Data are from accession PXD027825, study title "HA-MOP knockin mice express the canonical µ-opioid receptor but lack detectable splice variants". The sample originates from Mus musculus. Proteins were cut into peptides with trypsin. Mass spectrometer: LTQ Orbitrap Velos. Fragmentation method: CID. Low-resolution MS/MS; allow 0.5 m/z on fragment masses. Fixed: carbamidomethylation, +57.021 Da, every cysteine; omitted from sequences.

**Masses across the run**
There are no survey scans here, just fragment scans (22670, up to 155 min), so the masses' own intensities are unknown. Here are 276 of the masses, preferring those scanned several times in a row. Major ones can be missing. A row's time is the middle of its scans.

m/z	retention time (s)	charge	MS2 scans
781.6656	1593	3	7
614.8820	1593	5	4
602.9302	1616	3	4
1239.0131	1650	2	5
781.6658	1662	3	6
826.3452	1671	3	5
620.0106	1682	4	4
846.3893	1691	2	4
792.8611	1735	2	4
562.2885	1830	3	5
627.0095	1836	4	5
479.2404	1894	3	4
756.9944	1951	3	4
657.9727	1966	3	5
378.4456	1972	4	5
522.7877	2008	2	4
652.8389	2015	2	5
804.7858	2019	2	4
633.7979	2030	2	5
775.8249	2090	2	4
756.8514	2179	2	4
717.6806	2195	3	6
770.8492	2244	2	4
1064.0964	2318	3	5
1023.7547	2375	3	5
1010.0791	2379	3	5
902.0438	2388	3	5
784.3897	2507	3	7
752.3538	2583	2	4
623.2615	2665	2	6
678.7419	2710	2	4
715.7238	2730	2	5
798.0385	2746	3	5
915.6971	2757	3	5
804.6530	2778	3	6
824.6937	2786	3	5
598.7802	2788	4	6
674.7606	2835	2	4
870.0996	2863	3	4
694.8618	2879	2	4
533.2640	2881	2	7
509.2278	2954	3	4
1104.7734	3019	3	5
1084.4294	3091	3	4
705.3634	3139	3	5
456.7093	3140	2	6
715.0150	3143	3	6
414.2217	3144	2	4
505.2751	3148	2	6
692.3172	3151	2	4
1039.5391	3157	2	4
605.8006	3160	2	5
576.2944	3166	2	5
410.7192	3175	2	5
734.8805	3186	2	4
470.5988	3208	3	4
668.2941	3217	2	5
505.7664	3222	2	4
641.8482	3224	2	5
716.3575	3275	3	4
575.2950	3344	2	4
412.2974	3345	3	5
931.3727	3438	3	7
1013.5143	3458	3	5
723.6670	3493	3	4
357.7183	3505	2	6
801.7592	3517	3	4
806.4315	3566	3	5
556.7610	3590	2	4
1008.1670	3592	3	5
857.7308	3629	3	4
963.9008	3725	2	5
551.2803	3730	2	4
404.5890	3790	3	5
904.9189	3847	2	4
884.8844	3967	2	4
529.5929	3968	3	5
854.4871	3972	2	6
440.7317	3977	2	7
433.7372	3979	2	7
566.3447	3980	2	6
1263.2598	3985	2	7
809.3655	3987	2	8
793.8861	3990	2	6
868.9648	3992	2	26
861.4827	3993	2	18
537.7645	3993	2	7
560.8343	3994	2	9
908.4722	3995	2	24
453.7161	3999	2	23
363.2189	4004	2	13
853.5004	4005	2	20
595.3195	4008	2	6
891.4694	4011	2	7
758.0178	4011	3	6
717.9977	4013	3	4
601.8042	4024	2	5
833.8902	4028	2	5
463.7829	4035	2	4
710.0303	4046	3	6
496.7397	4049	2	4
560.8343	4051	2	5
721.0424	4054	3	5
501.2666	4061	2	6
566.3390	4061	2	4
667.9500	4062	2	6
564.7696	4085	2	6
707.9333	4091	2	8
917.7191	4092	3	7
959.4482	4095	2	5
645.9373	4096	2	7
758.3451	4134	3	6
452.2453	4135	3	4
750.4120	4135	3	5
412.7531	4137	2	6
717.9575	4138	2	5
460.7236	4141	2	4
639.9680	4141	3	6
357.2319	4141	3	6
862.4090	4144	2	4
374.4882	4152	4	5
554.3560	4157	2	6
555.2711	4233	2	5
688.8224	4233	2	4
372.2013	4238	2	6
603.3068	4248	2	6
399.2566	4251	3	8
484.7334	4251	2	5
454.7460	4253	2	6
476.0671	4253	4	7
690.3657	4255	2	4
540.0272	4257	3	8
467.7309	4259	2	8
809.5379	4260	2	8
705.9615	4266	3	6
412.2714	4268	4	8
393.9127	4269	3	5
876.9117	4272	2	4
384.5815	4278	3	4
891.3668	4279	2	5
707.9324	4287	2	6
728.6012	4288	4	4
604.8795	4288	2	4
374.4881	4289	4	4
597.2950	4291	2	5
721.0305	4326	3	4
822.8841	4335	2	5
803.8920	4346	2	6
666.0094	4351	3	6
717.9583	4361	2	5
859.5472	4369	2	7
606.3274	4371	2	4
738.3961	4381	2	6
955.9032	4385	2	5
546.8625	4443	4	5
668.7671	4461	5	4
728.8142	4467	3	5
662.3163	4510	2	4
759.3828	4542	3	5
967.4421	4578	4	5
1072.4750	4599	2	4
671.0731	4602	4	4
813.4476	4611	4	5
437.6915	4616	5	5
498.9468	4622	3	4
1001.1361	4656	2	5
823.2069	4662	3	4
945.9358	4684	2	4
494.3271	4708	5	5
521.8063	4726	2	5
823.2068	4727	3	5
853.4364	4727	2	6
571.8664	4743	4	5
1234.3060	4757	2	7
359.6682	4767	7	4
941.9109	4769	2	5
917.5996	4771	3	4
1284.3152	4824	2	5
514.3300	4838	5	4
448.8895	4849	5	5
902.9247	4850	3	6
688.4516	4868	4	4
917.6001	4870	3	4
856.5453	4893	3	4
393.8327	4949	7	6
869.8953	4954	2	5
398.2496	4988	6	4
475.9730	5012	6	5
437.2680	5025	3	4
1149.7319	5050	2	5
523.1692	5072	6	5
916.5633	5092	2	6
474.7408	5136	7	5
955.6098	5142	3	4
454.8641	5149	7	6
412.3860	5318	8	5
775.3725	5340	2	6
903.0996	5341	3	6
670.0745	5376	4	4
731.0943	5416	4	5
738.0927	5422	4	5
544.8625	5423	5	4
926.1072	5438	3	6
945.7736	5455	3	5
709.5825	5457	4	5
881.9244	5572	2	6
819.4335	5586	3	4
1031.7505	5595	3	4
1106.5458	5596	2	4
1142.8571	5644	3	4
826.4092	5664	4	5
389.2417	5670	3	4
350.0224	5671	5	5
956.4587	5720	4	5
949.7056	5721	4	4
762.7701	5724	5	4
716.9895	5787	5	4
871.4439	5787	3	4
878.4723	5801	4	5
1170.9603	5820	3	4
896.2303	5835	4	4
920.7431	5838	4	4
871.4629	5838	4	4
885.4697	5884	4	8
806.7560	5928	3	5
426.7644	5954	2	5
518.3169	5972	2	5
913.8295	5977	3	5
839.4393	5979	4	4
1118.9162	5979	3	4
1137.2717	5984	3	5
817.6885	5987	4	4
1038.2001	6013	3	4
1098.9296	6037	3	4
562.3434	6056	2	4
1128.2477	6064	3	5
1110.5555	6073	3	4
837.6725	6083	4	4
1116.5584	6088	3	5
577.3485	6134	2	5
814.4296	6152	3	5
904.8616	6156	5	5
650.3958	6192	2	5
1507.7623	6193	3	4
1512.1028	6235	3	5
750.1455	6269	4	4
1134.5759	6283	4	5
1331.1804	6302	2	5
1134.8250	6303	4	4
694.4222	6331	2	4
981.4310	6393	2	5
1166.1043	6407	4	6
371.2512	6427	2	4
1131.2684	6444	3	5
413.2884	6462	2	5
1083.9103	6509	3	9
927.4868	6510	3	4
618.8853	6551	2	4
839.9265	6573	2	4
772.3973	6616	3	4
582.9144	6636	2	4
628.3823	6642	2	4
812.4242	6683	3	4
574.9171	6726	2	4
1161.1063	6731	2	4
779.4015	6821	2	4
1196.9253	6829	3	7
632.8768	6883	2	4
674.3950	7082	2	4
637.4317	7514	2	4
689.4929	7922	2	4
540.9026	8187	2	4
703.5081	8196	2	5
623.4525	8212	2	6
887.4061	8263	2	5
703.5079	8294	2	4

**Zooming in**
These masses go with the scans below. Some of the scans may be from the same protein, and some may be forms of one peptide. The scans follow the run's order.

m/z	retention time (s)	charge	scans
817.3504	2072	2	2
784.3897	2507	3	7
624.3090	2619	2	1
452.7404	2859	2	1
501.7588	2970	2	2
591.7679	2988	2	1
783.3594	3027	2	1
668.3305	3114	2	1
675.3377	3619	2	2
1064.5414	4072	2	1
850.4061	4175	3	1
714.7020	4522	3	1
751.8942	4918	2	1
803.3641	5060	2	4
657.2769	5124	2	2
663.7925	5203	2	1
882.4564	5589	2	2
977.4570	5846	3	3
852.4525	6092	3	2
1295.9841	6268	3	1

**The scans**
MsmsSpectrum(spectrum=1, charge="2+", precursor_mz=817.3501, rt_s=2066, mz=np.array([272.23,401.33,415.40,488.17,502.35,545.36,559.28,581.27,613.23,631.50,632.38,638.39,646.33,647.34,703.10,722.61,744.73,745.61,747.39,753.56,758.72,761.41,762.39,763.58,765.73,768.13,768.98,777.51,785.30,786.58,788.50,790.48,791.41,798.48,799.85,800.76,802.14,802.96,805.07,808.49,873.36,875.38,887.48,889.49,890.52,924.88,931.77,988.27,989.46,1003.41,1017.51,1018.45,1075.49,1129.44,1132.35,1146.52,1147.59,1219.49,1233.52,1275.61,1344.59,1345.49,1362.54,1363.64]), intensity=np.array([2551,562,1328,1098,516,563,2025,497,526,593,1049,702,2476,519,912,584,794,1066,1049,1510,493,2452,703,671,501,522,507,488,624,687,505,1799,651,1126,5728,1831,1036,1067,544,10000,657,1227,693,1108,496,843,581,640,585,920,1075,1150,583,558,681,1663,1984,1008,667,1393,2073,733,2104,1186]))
Possible identities:
* GATEEEQQDSGSE(+14.02)PR: 0.85
From: Probable ATP-dependent RNA helicase DDX41 (Ddx41, Q91VN6)
Marked peaks: y2 272.23, y3 415.40, y4 502.35, y5 559.28, y6 646.33, y7 761.41, y8 889.49, y9 1017.51, y10 1146.52, y11 1275.61, y11^2+ 638.39, y12^2+ 703.10, y13^2+ 753.56, b5 488.17, b8 873.36, b10 1075.49, b11 1132.35, b12 1219.49, b13 1362.54, y10-NH3 1129.44, b13-H2O 1344.59, p-H2O^2+ 808.49, y6 13C 647.34, y7 13C 762.39, y8 13C 890.52, b13 13C 1363.64

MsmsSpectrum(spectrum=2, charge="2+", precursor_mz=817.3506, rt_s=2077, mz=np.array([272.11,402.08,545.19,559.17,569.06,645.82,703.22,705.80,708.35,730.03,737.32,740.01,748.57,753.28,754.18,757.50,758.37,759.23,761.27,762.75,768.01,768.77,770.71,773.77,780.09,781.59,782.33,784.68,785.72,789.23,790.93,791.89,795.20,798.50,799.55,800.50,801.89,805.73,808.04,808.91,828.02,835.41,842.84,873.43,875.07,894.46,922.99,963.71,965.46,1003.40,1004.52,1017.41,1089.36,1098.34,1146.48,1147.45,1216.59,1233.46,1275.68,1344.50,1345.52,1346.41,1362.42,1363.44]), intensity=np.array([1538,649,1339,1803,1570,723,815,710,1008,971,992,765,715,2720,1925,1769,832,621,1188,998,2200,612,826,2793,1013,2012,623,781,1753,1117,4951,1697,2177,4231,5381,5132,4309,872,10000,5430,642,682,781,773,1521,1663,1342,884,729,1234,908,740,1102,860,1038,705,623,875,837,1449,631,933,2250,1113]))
Same precursor as scan 1 and at about the same time. A modification may sit on another residue here, which would move the fragments between the two sites. The peaks in common include scan 1's b13, y2, y11 and y13^2+.
Possible identities:
* GATEEE(+14.02)QQDSGSEPR: 0.55
* GATEE(+14.02)EQQDSGSEPR: 0.25
* GATE(+14.02)EEQQDSGSEPR: 0.05
The peaks do not settle the modification site.
From: Probable ATP-dependent RNA helicase DDX41 (Ddx41, Q91VN6)
Marked peaks, taking the likeliest candidate: y2 272.11, y5 545.19, y8 875.07, y9 1003.40, y11 1275.68, y13^2+ 753.28, b10 1089.36, b12 1233.46, b13 1362.42, b13-H2O 1344.50, y10 or b11 1146.48, p-H2O^2+ 808.04, y9 13C 1004.52, b13 13C 1363.44

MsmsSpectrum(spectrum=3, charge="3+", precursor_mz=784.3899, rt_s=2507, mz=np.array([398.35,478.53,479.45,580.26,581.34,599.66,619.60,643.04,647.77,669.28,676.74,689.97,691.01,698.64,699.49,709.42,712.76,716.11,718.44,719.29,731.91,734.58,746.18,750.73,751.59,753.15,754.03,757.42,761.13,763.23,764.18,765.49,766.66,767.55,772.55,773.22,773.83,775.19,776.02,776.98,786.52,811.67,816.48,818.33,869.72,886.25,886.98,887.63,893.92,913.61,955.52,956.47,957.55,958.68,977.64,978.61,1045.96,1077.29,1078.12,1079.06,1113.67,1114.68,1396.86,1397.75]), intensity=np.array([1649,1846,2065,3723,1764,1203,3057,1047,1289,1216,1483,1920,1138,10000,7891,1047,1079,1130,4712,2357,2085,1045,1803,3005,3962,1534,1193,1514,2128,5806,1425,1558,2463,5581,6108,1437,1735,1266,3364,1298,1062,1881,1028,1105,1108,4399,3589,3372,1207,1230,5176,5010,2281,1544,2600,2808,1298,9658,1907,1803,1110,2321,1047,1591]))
Possible identities:
* TPPQ(+0.98)RPPPQGGPGQPQGM(+15.99)QPPGK: 0.25
* TPPQRPPPQ(+0.98)GGPGQPQGM(+15.99)QPPGK: 0.20
* TPPQRPPPQGGPGQ(+0.98)PQGM(+15.99)QPPGK: 0.20
* TPPQRPPPQGGPGQPQ(+0.98)GM(+15.99)QPPGK: 0.10
The peaks do not settle the modification site.
From: Synapsin-2 (Syn2, Q64332), if the peptide is right
Marked peaks, taking the likeliest candidate: y4 398.35, y9 955.52, y9^2+ 478.53, y12^2+ 619.60, y13^2+ 647.77, y14^2+ 676.74, y18^2+ 886.25, y21^2+ 1077.29, y21^3+ 718.44, y22^3+ 750.73, b11 1114.68, b14 1396.86, b14^2+ 698.64, b16^2+ 811.67, b18^2+ 913.61, b19^2+ 977.64, b7-H2O 757.42, b14-H2O^2+ 689.97

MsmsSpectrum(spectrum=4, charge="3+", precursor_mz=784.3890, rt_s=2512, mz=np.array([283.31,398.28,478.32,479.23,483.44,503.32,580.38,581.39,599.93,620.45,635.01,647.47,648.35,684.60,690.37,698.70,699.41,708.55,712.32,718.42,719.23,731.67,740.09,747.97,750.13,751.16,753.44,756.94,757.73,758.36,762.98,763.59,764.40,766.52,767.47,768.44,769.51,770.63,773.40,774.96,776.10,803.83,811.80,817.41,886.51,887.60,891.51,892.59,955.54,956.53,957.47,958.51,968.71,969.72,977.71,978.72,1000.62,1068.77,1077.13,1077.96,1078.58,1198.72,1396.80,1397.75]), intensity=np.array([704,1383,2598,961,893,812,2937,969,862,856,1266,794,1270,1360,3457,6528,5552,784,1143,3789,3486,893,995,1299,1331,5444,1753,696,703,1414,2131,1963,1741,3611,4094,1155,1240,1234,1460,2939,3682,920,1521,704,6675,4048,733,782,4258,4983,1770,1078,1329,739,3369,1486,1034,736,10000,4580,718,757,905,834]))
Possible identities:
* TPPQRPPPQ(+0.98)GGPGQPQGM(+15.99)QPPGK: 0.35
* TPPQRPPPQGGPGQ(+0.98)PQGM(+15.99)QPPGK: 0.20
* TPPQ(+0.98)RPPPQGGPGQPQGM(+15.99)QPPGK: 0.15
The peaks do not settle the modification site.
From: Synapsin-2 (Syn2, Q64332), if the peptide is right
Marked peaks, taking the likeliest candidate: y4 398.28, y9 955.54, y9^2+ 478.32, y18^2+ 886.51, y21^2+ 1077.13, y21^3+ 718.42, y22^3+ 751.16, b5 580.38, b9 1000.62, b13^2+ 635.01, b14 1396.80, b14^2+ 698.70, b16^2+ 811.80, b19^2+ 977.71, y3-H2O 283.31, y7-H2O 712.32, b19-H2O^2+ 968.71, b5 13C 581.39, b14 13C 1397.75

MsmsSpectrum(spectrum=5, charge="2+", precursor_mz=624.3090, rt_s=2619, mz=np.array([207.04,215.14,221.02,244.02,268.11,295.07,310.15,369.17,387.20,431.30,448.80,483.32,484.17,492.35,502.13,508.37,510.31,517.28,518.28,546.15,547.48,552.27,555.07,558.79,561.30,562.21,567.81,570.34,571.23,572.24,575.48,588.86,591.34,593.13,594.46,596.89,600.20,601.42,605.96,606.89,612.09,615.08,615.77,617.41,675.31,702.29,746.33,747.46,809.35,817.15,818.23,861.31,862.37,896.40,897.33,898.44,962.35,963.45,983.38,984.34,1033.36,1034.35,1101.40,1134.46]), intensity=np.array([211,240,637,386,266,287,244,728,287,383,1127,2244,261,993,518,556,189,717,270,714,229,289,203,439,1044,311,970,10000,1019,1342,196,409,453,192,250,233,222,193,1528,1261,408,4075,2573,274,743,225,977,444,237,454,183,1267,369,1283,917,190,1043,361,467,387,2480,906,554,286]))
Possible identities:
* ITATDAEDQGVK: 0.99
From: Ran-binding protein 3 (Ranbp3, Q9CT10)
Marked peaks: y5 546.15, y6 675.31, y7 746.33, y8 861.31, y9 962.35, y10 1033.36, y10^2+ 517.28, y11 1134.46, y11^2+ 567.81, b2 215.14, b4 387.20, b5 502.13, b7 702.29, b8 817.15, b11 1101.40, b3-H2O 268.11, b4-H2O 369.17, p-H2O^2+ 615.08, y7 13C 747.46, b8 13C 818.23, y8 13C 862.37, y9 13C 963.45, y10 13C 1034.35

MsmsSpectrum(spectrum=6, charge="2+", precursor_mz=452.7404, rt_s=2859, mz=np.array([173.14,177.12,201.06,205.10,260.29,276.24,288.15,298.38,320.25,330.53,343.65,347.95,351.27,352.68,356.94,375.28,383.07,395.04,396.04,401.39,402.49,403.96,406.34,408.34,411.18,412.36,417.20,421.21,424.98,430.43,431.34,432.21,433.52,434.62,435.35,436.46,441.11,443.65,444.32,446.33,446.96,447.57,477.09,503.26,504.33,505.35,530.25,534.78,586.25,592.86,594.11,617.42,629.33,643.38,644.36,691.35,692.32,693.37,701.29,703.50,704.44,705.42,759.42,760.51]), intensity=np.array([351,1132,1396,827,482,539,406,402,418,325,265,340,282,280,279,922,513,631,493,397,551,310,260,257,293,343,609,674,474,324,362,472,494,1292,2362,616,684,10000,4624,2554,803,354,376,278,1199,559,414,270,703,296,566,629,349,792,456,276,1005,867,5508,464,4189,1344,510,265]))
Possible identities:
* AESLQ(+0.98)VTR: 0.99
From: Vesicle-fusing ATPase (Nsf, P46460)
Marked peaks: y2 276.24, y3 375.28, y4 504.33, y5 617.42, y6 704.44, b2 201.06, b3 288.15, b4 401.39, b5 530.25, b6 629.33, a2 173.14, p-H2O^2+ 443.65, y6 13C 705.42

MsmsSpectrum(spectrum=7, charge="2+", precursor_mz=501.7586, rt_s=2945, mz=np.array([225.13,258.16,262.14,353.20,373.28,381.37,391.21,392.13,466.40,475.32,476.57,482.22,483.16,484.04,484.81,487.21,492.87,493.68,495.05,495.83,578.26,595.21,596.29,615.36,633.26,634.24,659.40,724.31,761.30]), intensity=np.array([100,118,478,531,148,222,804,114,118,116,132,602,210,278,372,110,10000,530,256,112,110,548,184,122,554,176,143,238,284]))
Possible identities:
* QLQELEDK: 0.98
From: Neurofilament light polypeptide (Nefl, P08551)
Marked peaks: y2 262.14, y3 391.21, y5 633.26, y6 761.30, y6^2+ 381.37, b3-NH3 353.20, b4-NH3 482.22, b5-NH3 595.21, b6-NH3 724.31, p-H2O^2+ 492.87, y3 13C 392.13, b4-NH3 13C 483.16, b5-NH3 13C 596.29, y5 13C 634.24

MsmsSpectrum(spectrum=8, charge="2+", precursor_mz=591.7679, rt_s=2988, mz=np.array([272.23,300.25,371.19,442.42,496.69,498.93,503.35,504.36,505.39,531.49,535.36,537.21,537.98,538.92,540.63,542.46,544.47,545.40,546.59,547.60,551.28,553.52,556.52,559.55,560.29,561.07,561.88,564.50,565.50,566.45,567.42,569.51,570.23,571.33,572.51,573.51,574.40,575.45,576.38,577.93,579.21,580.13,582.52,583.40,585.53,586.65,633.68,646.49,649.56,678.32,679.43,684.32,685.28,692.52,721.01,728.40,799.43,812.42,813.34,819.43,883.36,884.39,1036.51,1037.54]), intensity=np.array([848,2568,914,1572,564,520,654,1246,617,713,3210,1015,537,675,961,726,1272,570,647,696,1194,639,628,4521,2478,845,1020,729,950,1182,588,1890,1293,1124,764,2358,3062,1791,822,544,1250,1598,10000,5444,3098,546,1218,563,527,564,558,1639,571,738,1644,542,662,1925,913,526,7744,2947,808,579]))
Possible identities:
* LWAQM(+15.99)QM(+15.99)DK: 0.99
From: Ran-binding protein 3 (Ranbp3, Q9CT10)
Marked peaks: y4 537.21, y5 684.32, y6 812.42, y7 883.36, y7^2+ 442.42, y8^2+ 535.36, b2 300.25, b3 371.19, b5 646.49, b8 1036.51, a2 272.23, p-H2O^2+ 582.52, y5 13C 685.28, y6 13C 813.34, y7 13C 884.39, b8 13C 1037.54

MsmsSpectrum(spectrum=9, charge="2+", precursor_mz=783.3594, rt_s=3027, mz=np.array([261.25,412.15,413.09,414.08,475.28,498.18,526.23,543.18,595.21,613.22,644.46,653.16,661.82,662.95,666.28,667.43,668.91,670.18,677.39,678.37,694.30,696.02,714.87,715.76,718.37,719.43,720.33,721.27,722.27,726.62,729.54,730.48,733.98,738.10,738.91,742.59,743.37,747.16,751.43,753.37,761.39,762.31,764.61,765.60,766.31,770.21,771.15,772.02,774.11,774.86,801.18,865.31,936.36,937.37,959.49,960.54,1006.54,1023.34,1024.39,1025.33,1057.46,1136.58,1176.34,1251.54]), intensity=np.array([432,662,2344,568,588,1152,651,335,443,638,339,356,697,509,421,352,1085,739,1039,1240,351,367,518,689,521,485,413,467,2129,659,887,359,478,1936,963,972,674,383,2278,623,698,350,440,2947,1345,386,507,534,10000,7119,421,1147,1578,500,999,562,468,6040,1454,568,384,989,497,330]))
Possible identities:
* QN(+0.98)ADISAM(+15.99)QDTINK: 0.95
From: Neurofilament light polypeptide (Nefl, P08551)
Marked peaks: y2 261.25, y4 475.28, y6 718.37, y7 865.31, y8 936.36, y9 1023.34, y10 1136.58, y11 1251.54, y12^2+ 661.82, b5 543.18, b4-H2O 412.15, b4-NH3 413.09, b5-NH3 526.23, b6-NH3 613.22, b9-NH3 959.49, p-H2O^2+ 774.11, b4-NH3 13C 414.08, y8 13C 937.37, b9-NH3 13C 960.54, y9 13C 1024.39

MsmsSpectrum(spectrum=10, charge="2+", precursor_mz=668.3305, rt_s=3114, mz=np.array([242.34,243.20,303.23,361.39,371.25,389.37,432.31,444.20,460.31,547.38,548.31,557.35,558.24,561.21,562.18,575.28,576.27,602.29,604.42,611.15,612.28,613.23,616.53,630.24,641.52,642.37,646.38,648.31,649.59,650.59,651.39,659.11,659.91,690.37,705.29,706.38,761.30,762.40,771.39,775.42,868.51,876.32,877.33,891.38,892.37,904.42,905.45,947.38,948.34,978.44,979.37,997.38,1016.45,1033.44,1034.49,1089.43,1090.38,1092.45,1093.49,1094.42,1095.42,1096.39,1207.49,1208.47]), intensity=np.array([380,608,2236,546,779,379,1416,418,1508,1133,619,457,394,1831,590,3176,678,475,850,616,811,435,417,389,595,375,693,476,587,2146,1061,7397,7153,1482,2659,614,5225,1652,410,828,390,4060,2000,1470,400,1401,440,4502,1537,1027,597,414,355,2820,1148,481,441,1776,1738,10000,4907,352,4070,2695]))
Possible identities:
* KLFADAEEEQR: 0.99
From: Vesicle-fusing ATPase (Nsf, P46460)
Marked peaks: y2 303.23, y4 561.21, y5 690.37, y6 761.30, y7 876.32, y8 947.38, y9 1094.42, y10 1207.49, y10^2+ 604.42, b4 460.31, b5 575.28, b6 646.38, b7 775.42, b8 904.42, b9 1033.44, b3-H2O 371.25, b5-H2O 557.35, b9-NH3 1016.45, a4 or y3 432.31, p-H2O^2+ 659.11, y4 13C 562.18, b5 13C 576.27, y6 13C 762.40, y7 13C 877.33, b8 13C 905.45, y8 13C 948.34, b9 13C 1034.49, y9 13C 1095.42, y10 13C 1208.47

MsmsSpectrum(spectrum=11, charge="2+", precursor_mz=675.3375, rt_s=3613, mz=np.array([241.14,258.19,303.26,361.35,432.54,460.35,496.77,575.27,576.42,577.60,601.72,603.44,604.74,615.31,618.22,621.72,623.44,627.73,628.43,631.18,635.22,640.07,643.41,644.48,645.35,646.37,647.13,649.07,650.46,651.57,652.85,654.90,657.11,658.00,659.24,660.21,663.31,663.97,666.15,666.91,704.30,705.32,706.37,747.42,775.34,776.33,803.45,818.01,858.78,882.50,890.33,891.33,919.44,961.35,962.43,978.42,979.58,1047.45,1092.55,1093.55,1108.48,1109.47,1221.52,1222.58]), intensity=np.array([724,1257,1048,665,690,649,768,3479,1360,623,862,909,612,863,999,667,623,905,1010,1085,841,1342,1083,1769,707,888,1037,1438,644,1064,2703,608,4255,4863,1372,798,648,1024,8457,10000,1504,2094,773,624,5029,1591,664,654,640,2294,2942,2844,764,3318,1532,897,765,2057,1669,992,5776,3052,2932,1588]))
Possible identities:
* KLFADAEE(+14.02)EQR: 0.45
* KLFADAE(+14.02)EEQR: 0.25
* KLFADAEEE(+14.02)QR: 0.15
The peaks do not settle the modification site.
From: Vesicle-fusing ATPase (Nsf, P46460)
Marked peaks, taking the likeliest candidate: y2 303.26, y5 704.30, y6 775.34, y7 890.33, y8 961.35, y9 1108.48, y10 1221.52, b4 460.35, b6 646.37, b9 1047.45, a3 361.35, a7 747.42, y4 or b5 575.27, p-H2O^2+ 666.15, y6 13C 776.33, y8 13C 962.43, y9 13C 1109.47, y10 13C 1222.58

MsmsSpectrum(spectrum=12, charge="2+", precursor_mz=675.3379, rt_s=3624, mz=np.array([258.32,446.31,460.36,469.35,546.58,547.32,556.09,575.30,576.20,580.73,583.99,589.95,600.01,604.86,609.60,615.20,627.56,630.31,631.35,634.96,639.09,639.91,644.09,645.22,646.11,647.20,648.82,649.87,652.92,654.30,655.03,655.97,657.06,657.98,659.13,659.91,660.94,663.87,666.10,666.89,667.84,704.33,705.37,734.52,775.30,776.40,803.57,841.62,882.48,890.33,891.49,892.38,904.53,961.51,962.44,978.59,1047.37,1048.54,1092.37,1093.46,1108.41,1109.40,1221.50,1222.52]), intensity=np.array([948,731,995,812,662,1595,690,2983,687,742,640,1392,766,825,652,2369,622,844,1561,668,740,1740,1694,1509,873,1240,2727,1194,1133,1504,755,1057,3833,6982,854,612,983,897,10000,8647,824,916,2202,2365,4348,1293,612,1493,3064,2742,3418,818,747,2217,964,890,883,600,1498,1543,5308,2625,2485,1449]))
Against scan 10, the neutral mass is about 14.01 Da heavier. Shared peaks include that scan's b4 and b8. Shifted by that mass: that scan's b9 to 1047.37, y5 to 704.33, y6 to 775.30, y7 to 890.33, y8 to 961.51.
Possible identities:
* KLFADAEEE(+14.02)QR: 0.85
From: Vesicle-fusing ATPase (Nsf, P46460)
Marked peaks: y3 446.31, y5 704.33, y6 775.30, y7 890.33, y8 961.51, y9 1108.41, y10 1221.50, b4 460.36, b8 904.53, b9 1047.37, a5 547.32, b5 or y4 575.30, p-H2O^2+ 666.10, y6 13C 776.40, y8 13C 962.44, b9 13C 1048.54, y9 13C 1109.40, y10 13C 1222.52

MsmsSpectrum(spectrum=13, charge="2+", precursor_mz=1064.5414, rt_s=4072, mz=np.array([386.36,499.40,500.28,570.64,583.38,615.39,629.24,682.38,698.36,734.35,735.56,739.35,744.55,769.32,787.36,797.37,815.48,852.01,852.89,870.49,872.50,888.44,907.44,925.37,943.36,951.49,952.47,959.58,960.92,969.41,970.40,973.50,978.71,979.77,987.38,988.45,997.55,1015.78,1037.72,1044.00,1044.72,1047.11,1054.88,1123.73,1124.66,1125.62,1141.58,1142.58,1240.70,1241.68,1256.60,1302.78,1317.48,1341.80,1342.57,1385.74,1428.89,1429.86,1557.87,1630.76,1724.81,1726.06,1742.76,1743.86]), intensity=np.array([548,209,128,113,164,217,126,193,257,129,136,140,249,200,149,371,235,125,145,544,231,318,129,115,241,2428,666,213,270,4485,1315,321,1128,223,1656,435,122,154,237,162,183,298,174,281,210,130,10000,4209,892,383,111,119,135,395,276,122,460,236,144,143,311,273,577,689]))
Possible identities:
* ATPATEESTVPATQSSALPAAK: 0.99
From: CaM kinase-like vesicle-associated protein (Camkv, Q3UHL1)
Marked peaks: y4 386.36, y5 499.40, y8 744.55, y9 872.50, y10 973.50, y12 1141.58, y13 1240.70, y14 1341.80, y15 1428.89, y20^2+ 978.71, b9 888.44, b10 987.38, b13 1256.60, b18 1742.76, y12-H2O 1123.73, b8-H2O 769.32, b9-H2O 870.49, b10-H2O 969.41, b18-H2O 1724.81, a10 959.58, b10-H2O 13C 970.40, b10 13C 988.45, y12 13C 1142.58, y13 13C 1241.68, y15 13C 1429.86, b18 13C 1743.86

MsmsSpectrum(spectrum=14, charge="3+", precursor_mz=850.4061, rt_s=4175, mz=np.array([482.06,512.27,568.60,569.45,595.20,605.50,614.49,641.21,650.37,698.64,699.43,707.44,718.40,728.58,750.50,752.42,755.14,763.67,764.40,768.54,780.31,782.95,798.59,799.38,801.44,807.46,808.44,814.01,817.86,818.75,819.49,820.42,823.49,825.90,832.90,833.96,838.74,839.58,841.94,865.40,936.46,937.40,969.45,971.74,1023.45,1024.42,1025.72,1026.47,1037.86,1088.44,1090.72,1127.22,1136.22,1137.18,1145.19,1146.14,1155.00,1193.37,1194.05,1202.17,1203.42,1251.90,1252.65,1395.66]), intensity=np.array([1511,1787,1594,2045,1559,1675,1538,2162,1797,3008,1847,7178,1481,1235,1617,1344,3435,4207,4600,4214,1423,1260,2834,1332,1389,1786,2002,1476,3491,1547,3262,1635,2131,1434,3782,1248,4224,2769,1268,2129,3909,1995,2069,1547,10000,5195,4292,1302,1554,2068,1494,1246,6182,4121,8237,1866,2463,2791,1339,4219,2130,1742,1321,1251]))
Relative to scan 9, this peptide measures about 983.49 Da heavier. Recurring here: that scan's y6, y7, y8 and y9.
Possible identities:
* QLQELEDKQN(+0.98)ADISAM(+15.99)QDTINK: 0.55
* QLQELEDKQ(+0.98)NADISAM(+15.99)QDTINK: 0.30
* Q(+0.98)LQELEDKQNADISAM(+15.99)QDTINK: 0.05
The peaks do not settle the modification site.
From: Neurofilament light polypeptide (Nefl, P08551)
Marked peaks, taking the likeliest candidate: y6 718.40, y7 865.40, y8 936.46, y9 1023.45, y9^2+ 512.27, y17^2+ 969.45, y18^2+ 1025.72, y19^2+ 1090.72, y20^2+ 1155.00, b10^2+ 614.49, b12^2+ 707.44, b13^2+ 763.67, b14^2+ 807.46, b18^2+ 1037.86, b19^2+ 1088.44, b20^2+ 1145.19, b21^2+ 1202.17, b5-NH3 595.20, b12-H2O 1395.66, b14-H2O^2+ 798.59, b20-H2O^2+ or y10 1136.22, y8 13C 937.40, y9 13C 1024.42

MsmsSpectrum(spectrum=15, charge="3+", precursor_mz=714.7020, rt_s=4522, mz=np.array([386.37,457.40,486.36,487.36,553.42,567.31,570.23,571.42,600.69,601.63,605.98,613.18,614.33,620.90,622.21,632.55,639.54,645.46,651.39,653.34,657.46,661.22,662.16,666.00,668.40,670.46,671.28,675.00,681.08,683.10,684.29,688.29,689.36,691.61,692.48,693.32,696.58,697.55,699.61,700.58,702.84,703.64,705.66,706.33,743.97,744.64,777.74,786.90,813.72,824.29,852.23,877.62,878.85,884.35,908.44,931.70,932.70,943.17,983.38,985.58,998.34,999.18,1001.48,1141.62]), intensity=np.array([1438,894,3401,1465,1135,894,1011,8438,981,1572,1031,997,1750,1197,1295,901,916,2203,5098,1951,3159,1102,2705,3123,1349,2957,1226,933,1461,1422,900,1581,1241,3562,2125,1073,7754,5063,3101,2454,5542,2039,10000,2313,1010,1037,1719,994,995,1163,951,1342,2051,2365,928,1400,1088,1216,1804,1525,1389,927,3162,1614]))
Possible identities:
* ATPATE(+14.02)ESTVPATQSSALPAAK: 0.35
From: CaM kinase-like vesicle-associated protein (Camkv, Q3UHL1), if the peptide is right
Marked peaks: y4 386.37, y6 570.23, y7 657.46, y12 1141.62, y12^2+ 571.42, y13^2+ 620.90, y20^2+ 985.58, b10 1001.48, b14^2+ 699.61, b16^2+ 786.90, b18^2+ 878.85, b6-H2O 567.31, b9-H2O 884.35, b10-H2O 983.38

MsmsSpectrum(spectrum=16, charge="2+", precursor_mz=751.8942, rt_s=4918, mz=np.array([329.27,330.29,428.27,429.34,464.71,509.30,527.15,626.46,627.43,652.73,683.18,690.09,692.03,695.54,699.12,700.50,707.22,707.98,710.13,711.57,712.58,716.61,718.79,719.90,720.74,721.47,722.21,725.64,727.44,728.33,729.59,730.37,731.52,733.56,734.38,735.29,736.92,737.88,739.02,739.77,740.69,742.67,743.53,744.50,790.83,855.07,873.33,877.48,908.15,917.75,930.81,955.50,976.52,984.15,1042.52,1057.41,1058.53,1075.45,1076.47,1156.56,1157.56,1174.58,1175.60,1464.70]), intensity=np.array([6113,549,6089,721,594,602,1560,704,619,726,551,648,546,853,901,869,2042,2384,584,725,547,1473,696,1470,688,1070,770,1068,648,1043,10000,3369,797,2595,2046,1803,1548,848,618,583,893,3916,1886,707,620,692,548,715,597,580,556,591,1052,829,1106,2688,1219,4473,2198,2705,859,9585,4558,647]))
Possible identities:
* SSQSASSLEVVVPGR: 0.99
From: Breast cancer anti-estrogen resistance protein 1 (Bcar1, Q61140)
Marked peaks: y3 329.27, y4 428.27, y5 527.15, y6 626.46, y9 955.50, y10 1042.52, b9 877.48, b10 976.52, b11 1075.45, b12 1174.58, y5-H2O 509.30, b11-H2O 1057.41, b12-H2O 1156.56, p-H2O^2+ 742.67, y4 13C 429.34, b11-H2O 13C 1058.53, b11 13C 1076.47, b12 13C 1175.60

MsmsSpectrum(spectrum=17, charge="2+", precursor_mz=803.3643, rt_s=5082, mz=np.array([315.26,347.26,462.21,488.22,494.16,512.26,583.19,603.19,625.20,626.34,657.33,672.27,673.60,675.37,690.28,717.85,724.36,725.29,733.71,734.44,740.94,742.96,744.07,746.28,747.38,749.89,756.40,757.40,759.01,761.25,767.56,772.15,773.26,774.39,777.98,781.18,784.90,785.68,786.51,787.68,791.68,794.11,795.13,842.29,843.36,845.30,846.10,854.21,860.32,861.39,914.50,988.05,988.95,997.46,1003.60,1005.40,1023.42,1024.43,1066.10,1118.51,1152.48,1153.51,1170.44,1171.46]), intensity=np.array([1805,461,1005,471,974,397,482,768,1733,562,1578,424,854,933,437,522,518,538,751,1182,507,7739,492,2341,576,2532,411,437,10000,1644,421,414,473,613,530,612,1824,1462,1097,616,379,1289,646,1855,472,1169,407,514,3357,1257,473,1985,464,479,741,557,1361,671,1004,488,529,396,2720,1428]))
Possible identities:
* MESSGSLFPSFSSSR: 0.75
From: Uncharacterized protein (Adam28, Q8C4L9), if the peptide is right
Marked peaks: y5 583.19, y8 914.50, y13^2+ 673.60, b10 1023.42, b11 1170.44, b10-H2O 1005.40, b11-H2O 1152.48, p-H2O^2+ 794.11, b10 13C 1024.43

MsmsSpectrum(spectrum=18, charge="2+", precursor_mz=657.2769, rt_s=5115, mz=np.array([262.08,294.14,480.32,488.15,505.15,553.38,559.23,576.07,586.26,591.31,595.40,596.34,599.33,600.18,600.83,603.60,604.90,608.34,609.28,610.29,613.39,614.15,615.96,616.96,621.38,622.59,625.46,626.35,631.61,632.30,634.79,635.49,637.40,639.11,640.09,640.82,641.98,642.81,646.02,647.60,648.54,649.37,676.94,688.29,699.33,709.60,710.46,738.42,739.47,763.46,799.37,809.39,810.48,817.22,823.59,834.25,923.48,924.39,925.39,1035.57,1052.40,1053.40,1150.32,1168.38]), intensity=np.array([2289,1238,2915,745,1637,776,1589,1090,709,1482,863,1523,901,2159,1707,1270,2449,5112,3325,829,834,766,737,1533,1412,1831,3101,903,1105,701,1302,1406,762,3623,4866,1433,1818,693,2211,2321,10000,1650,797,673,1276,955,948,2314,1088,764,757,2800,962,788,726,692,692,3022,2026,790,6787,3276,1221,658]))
Possible identities:
* NM(+15.99)QN(+0.98)AEEWFK: 0.70
* NM(+15.99)Q(+0.98)NAEEWFK: 0.30
The peaks do not settle the modification site.
From: Neurofilament light polypeptide (Nefl, P08551)
Marked peaks, taking the likeliest candidate: y2 294.14, y3 480.32, y5 738.42, y6 809.39, y7 924.39, y8 1052.40, y9^2+ 600.18, b2 262.08, b4 505.15, b5 576.07, b7 834.25, y8-NH3 1035.57, b4-NH3 488.15, b5-NH3 559.23, b6-NH3 688.29, b7-NH3 817.22, b9-NH3 1150.32, y4-H2O or y9-H2O^2+ 591.31, p-H2O^2+ 648.54, y5 13C 739.47, y6 13C 810.48, y7 13C 925.39, y8 13C 1053.40

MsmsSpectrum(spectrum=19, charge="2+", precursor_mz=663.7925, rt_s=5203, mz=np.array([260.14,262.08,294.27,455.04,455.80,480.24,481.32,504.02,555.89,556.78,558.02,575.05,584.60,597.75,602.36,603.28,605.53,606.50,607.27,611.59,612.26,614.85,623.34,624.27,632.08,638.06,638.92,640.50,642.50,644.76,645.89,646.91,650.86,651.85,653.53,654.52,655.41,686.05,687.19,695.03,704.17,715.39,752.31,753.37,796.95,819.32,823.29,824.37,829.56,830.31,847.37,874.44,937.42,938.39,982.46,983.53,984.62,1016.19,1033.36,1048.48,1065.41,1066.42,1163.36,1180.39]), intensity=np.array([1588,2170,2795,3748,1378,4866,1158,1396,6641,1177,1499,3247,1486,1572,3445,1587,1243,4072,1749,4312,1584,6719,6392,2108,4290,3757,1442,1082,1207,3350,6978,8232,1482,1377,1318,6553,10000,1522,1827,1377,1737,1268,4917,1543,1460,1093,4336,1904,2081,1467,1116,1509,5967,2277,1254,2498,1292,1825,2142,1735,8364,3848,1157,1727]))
Possible identities:
* NM(+15.99)QNAEE(+14.02)WFK: 0.90
From: Neurofilament light polypeptide (Nefl, P08551)
Marked peaks: y2 294.27, y3 480.24, y4 623.34, y5 752.31, y6 823.29, y7 937.42, y8 1065.41, b2 262.08, b4 504.02, b6 704.17, b7 847.37, b8 1033.36, b9 1180.39, y8-NH3 1048.48, b6-NH3 687.19, b7-NH3 830.31, b9-NH3 1163.36, a7 819.32, p-H2O^2+ 654.52, y3 13C 481.32, y4 13C 624.27, y5 13C 753.37, y6 13C 824.37, y7 13C 938.39, y8 13C 1066.42

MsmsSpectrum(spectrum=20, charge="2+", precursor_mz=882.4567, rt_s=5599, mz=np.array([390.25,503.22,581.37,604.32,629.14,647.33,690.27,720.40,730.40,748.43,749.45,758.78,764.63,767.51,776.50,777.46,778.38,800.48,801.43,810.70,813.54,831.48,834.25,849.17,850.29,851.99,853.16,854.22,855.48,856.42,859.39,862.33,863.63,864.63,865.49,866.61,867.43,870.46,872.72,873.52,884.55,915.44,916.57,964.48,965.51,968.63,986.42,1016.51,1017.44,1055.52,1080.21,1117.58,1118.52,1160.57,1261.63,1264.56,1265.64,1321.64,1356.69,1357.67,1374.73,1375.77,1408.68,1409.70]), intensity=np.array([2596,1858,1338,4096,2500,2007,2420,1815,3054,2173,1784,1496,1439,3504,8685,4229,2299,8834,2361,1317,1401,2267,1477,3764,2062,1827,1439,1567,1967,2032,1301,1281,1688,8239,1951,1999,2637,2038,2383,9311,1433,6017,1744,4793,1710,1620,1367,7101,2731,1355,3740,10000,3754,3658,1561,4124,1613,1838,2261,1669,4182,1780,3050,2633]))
Possible identities:
* LVE(+14.02)SGFTTDPVTIENK: 0.90
From: Immunoglobulin heavy constant mu (Ighm, P01872)
Marked peaks: y3 390.25, y4 503.22, y5 604.32, y7 800.48, y8 915.44, y9 1016.51, y10 1117.58, y11 1264.56, y12 1321.64, y13 1408.68, y14^2+ 776.50, b6 647.33, b7 748.43, b9 964.48, b11 1160.57, b12 1261.63, b13 1374.73, b7-H2O 730.40, b8-H2O 831.48, b13-H2O 1356.69, a7 720.40, p-H2O^2+ 873.52, y7 13C 801.43, y8 13C 916.57, b9 13C 965.51, y9 13C 1017.44, y10 13C 1118.52, y11 13C 1265.64, b13-H2O 13C 1357.67, b13 13C 1375.77, y13 13C 1409.70

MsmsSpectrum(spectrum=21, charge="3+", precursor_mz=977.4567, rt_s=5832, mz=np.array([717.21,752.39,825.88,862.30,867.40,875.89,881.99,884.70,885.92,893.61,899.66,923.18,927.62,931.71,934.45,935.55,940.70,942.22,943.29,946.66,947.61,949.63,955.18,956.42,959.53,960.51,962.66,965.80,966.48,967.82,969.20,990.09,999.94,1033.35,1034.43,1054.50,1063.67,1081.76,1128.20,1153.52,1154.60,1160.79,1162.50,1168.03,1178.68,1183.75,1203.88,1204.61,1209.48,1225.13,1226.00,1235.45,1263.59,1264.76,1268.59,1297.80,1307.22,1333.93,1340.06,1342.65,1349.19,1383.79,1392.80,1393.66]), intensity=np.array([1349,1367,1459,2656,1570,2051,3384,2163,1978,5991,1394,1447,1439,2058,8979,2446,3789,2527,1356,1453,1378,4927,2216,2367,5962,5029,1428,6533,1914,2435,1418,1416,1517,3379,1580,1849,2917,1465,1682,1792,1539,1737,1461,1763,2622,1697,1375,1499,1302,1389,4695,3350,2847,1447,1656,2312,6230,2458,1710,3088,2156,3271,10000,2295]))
Possible identities:
* SFPAYYTSHVQEEQTEVEETIE(+14.02)ATK: 0.65
* SFPAYYTSHVQEEQTEVEE(+14.02)TIEATK: 0.10
* SFPAYYTSHVQEEQTEVE(+14.02)ETIEATK: 0.05
The peaks do not settle the modification site.
From: Neurofilament light polypeptide (Nefl, P08551)
Marked peaks, taking the likeliest candidate: y8 934.45, y9 1033.35, y10 1162.50, y11 1263.59, b9 1054.50, b10 1153.52, b16^2+ 949.63, b18^2+ 1063.67, b19^2+ 1128.20, b20^2+ 1178.68, b21^2+ 1235.45, b24^2+ 1392.80, b24-H2O^2+ 1383.79, y8 13C 935.55, y9 13C 1034.43, b10 13C 1154.60

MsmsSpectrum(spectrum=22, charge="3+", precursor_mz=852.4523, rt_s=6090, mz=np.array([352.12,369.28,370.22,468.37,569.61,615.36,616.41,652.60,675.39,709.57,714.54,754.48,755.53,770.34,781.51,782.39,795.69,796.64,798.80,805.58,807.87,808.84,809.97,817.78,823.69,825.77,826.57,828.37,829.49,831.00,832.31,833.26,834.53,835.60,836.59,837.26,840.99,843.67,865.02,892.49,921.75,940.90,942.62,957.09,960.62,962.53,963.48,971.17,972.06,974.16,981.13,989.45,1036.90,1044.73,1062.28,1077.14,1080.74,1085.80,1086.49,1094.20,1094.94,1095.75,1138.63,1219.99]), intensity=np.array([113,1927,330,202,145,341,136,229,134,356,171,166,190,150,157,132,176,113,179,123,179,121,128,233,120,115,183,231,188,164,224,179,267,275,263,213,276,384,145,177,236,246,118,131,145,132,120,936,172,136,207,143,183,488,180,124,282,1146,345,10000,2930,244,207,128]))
Possible identities:
* DLHVPIPAVAE(+14.02)M(+15.99)NPNVNVFVPPR: 0.85
From: Immunoglobulin heavy constant mu (Ighm, P01872)
Marked peaks: y3 369.28, y4 468.37, y5 615.36, y7 828.37, y17^2+ 940.90, b8 843.67, b12^2+ 652.60, b13^2+ 709.57, b17^2+ 921.75, b18^2+ 971.17, b19^2+ 1044.73, b20^2+ 1094.20, y3 13C 370.22, y5 13C 616.41

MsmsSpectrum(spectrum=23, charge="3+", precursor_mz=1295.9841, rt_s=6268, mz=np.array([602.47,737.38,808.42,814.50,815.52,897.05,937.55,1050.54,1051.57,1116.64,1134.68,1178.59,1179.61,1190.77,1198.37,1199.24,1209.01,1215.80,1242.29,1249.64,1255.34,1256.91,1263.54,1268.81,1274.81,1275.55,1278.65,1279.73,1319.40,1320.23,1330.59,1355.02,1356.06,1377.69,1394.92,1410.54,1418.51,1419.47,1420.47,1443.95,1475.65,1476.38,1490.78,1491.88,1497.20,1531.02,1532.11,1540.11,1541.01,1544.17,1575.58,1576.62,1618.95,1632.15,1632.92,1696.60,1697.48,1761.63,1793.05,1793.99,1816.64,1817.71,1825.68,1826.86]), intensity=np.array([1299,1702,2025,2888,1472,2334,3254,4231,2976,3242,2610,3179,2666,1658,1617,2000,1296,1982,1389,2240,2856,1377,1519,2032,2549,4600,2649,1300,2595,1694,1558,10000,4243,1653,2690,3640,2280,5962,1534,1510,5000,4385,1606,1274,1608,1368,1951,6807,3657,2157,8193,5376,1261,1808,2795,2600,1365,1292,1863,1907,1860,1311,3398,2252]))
Possible identities:
* VHEEEIAELQAQIQYAQISVEM(+15.99)DVSSKPDLSAALK: 0.99
From: Neurofilament light polypeptide (Nefl, P08551)
Marked peaks: y6 602.47, y8 814.50, y11 1116.64, y12 1215.80, y17 1793.05, y17^2+ 897.05, y21^2+ 1134.68, y23^2+ 1255.34, y24^2+ 1319.40, y25^2+ 1355.02, y27^2+ 1475.65, y28^2+ 1540.11, y29^2+ 1575.58, y30^2+ 1632.15, y31^2+ 1696.60, y33^2+ 1825.68, b6 737.38, b7 808.42, b8 937.55, b9 1050.54, b10 1178.59, b11 1249.64, b12 1377.69, b13 1490.78, b14 1618.95, b22^2+ 1278.65, y8 13C 815.52, b9 13C 1051.57, b10 13C 1179.61, b13 13C 1491.88, y17 13C 1793.99

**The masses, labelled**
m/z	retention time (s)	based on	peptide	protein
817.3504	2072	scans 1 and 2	GATEEEQQDSGSE(+14.02)PR	Ddx41
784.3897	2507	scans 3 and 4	TPPQRPPPQ(+0.98)GGPGQPQGM(+15.99)QPPGK (only a guess)	Syn2, if the peptide is right
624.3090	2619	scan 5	ITATDAEDQGVK	Ranbp3
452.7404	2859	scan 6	AESLQ(+0.98)VTR	Nsf
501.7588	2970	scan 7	QLQELEDK	Nefl
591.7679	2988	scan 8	LWAQM(+15.99)QM(+15.99)DK	Ranbp3
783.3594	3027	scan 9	QN(+0.98)ADISAM(+15.99)QDTINK	Nefl
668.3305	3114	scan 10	KLFADAEEEQR	Nsf
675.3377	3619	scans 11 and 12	KLFADAEEE(+14.02)QR	Nsf
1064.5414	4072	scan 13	ATPATEESTVPATQSSALPAAK	Camkv
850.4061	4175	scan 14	QLQELEDKQN(+0.98)ADISAM(+15.99)QDTINK (site uncertain)	Nefl
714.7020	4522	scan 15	ATPATE(+14.02)ESTVPATQSSALPAAK (only a guess)	Camkv, if the peptide is right
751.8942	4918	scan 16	SSQSASSLEVVVPGR	Bcar1
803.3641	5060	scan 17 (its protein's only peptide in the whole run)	MESSGSLFPSFSSSR (uncertain)	Adam28, if the peptide is right (rests on one peptide)
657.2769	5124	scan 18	NM(+15.99)QN(+0.98)AEEWFK (site uncertain)	Nefl
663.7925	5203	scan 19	NM(+15.99)QNAEE(+14.02)WFK	Nefl
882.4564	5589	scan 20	LVE(+14.02)SGFTTDPVTIENK	Ighm
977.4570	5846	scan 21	SFPAYYTSHVQEEQTEVEETIE(+14.02)ATK (site uncertain)	Nefl
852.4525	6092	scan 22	DLHVPIPAVAE(+14.02)M(+15.99)NPNVNVFVPPR	Ighm
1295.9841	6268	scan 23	VHEEEIAELQAQIQYAQISVEM(+15.99)DVSSKPDLSAALK	Nefl

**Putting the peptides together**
- Scans 5 and 8: 2 peptides of Ran-binding protein 3 (Ranbp3, Q9CT10). These scans cover residues 383-391 and 399-410 of its 491 residues.
- Scans 6, 10, 11 and 12: 2 peptides of Vesicle-fusing ATPase (Nsf, P46460). These scans cover residues 304-314 and 470-477 of its 744 residues.
- Scans 7, 9, 14, 18, 19, 21 and 23: 6 peptides of Neurofilament light polypeptide (Nefl, P08551). These scans cover residues 226-260, 273-282, 333-354 and 439-463 of its 543 residues.
- Scans 20 and 22: 2 peptides of Immunoglobulin heavy constant mu (Ighm, P01872). These scans cover residues 98-120 and 155-170 of its 454 residues.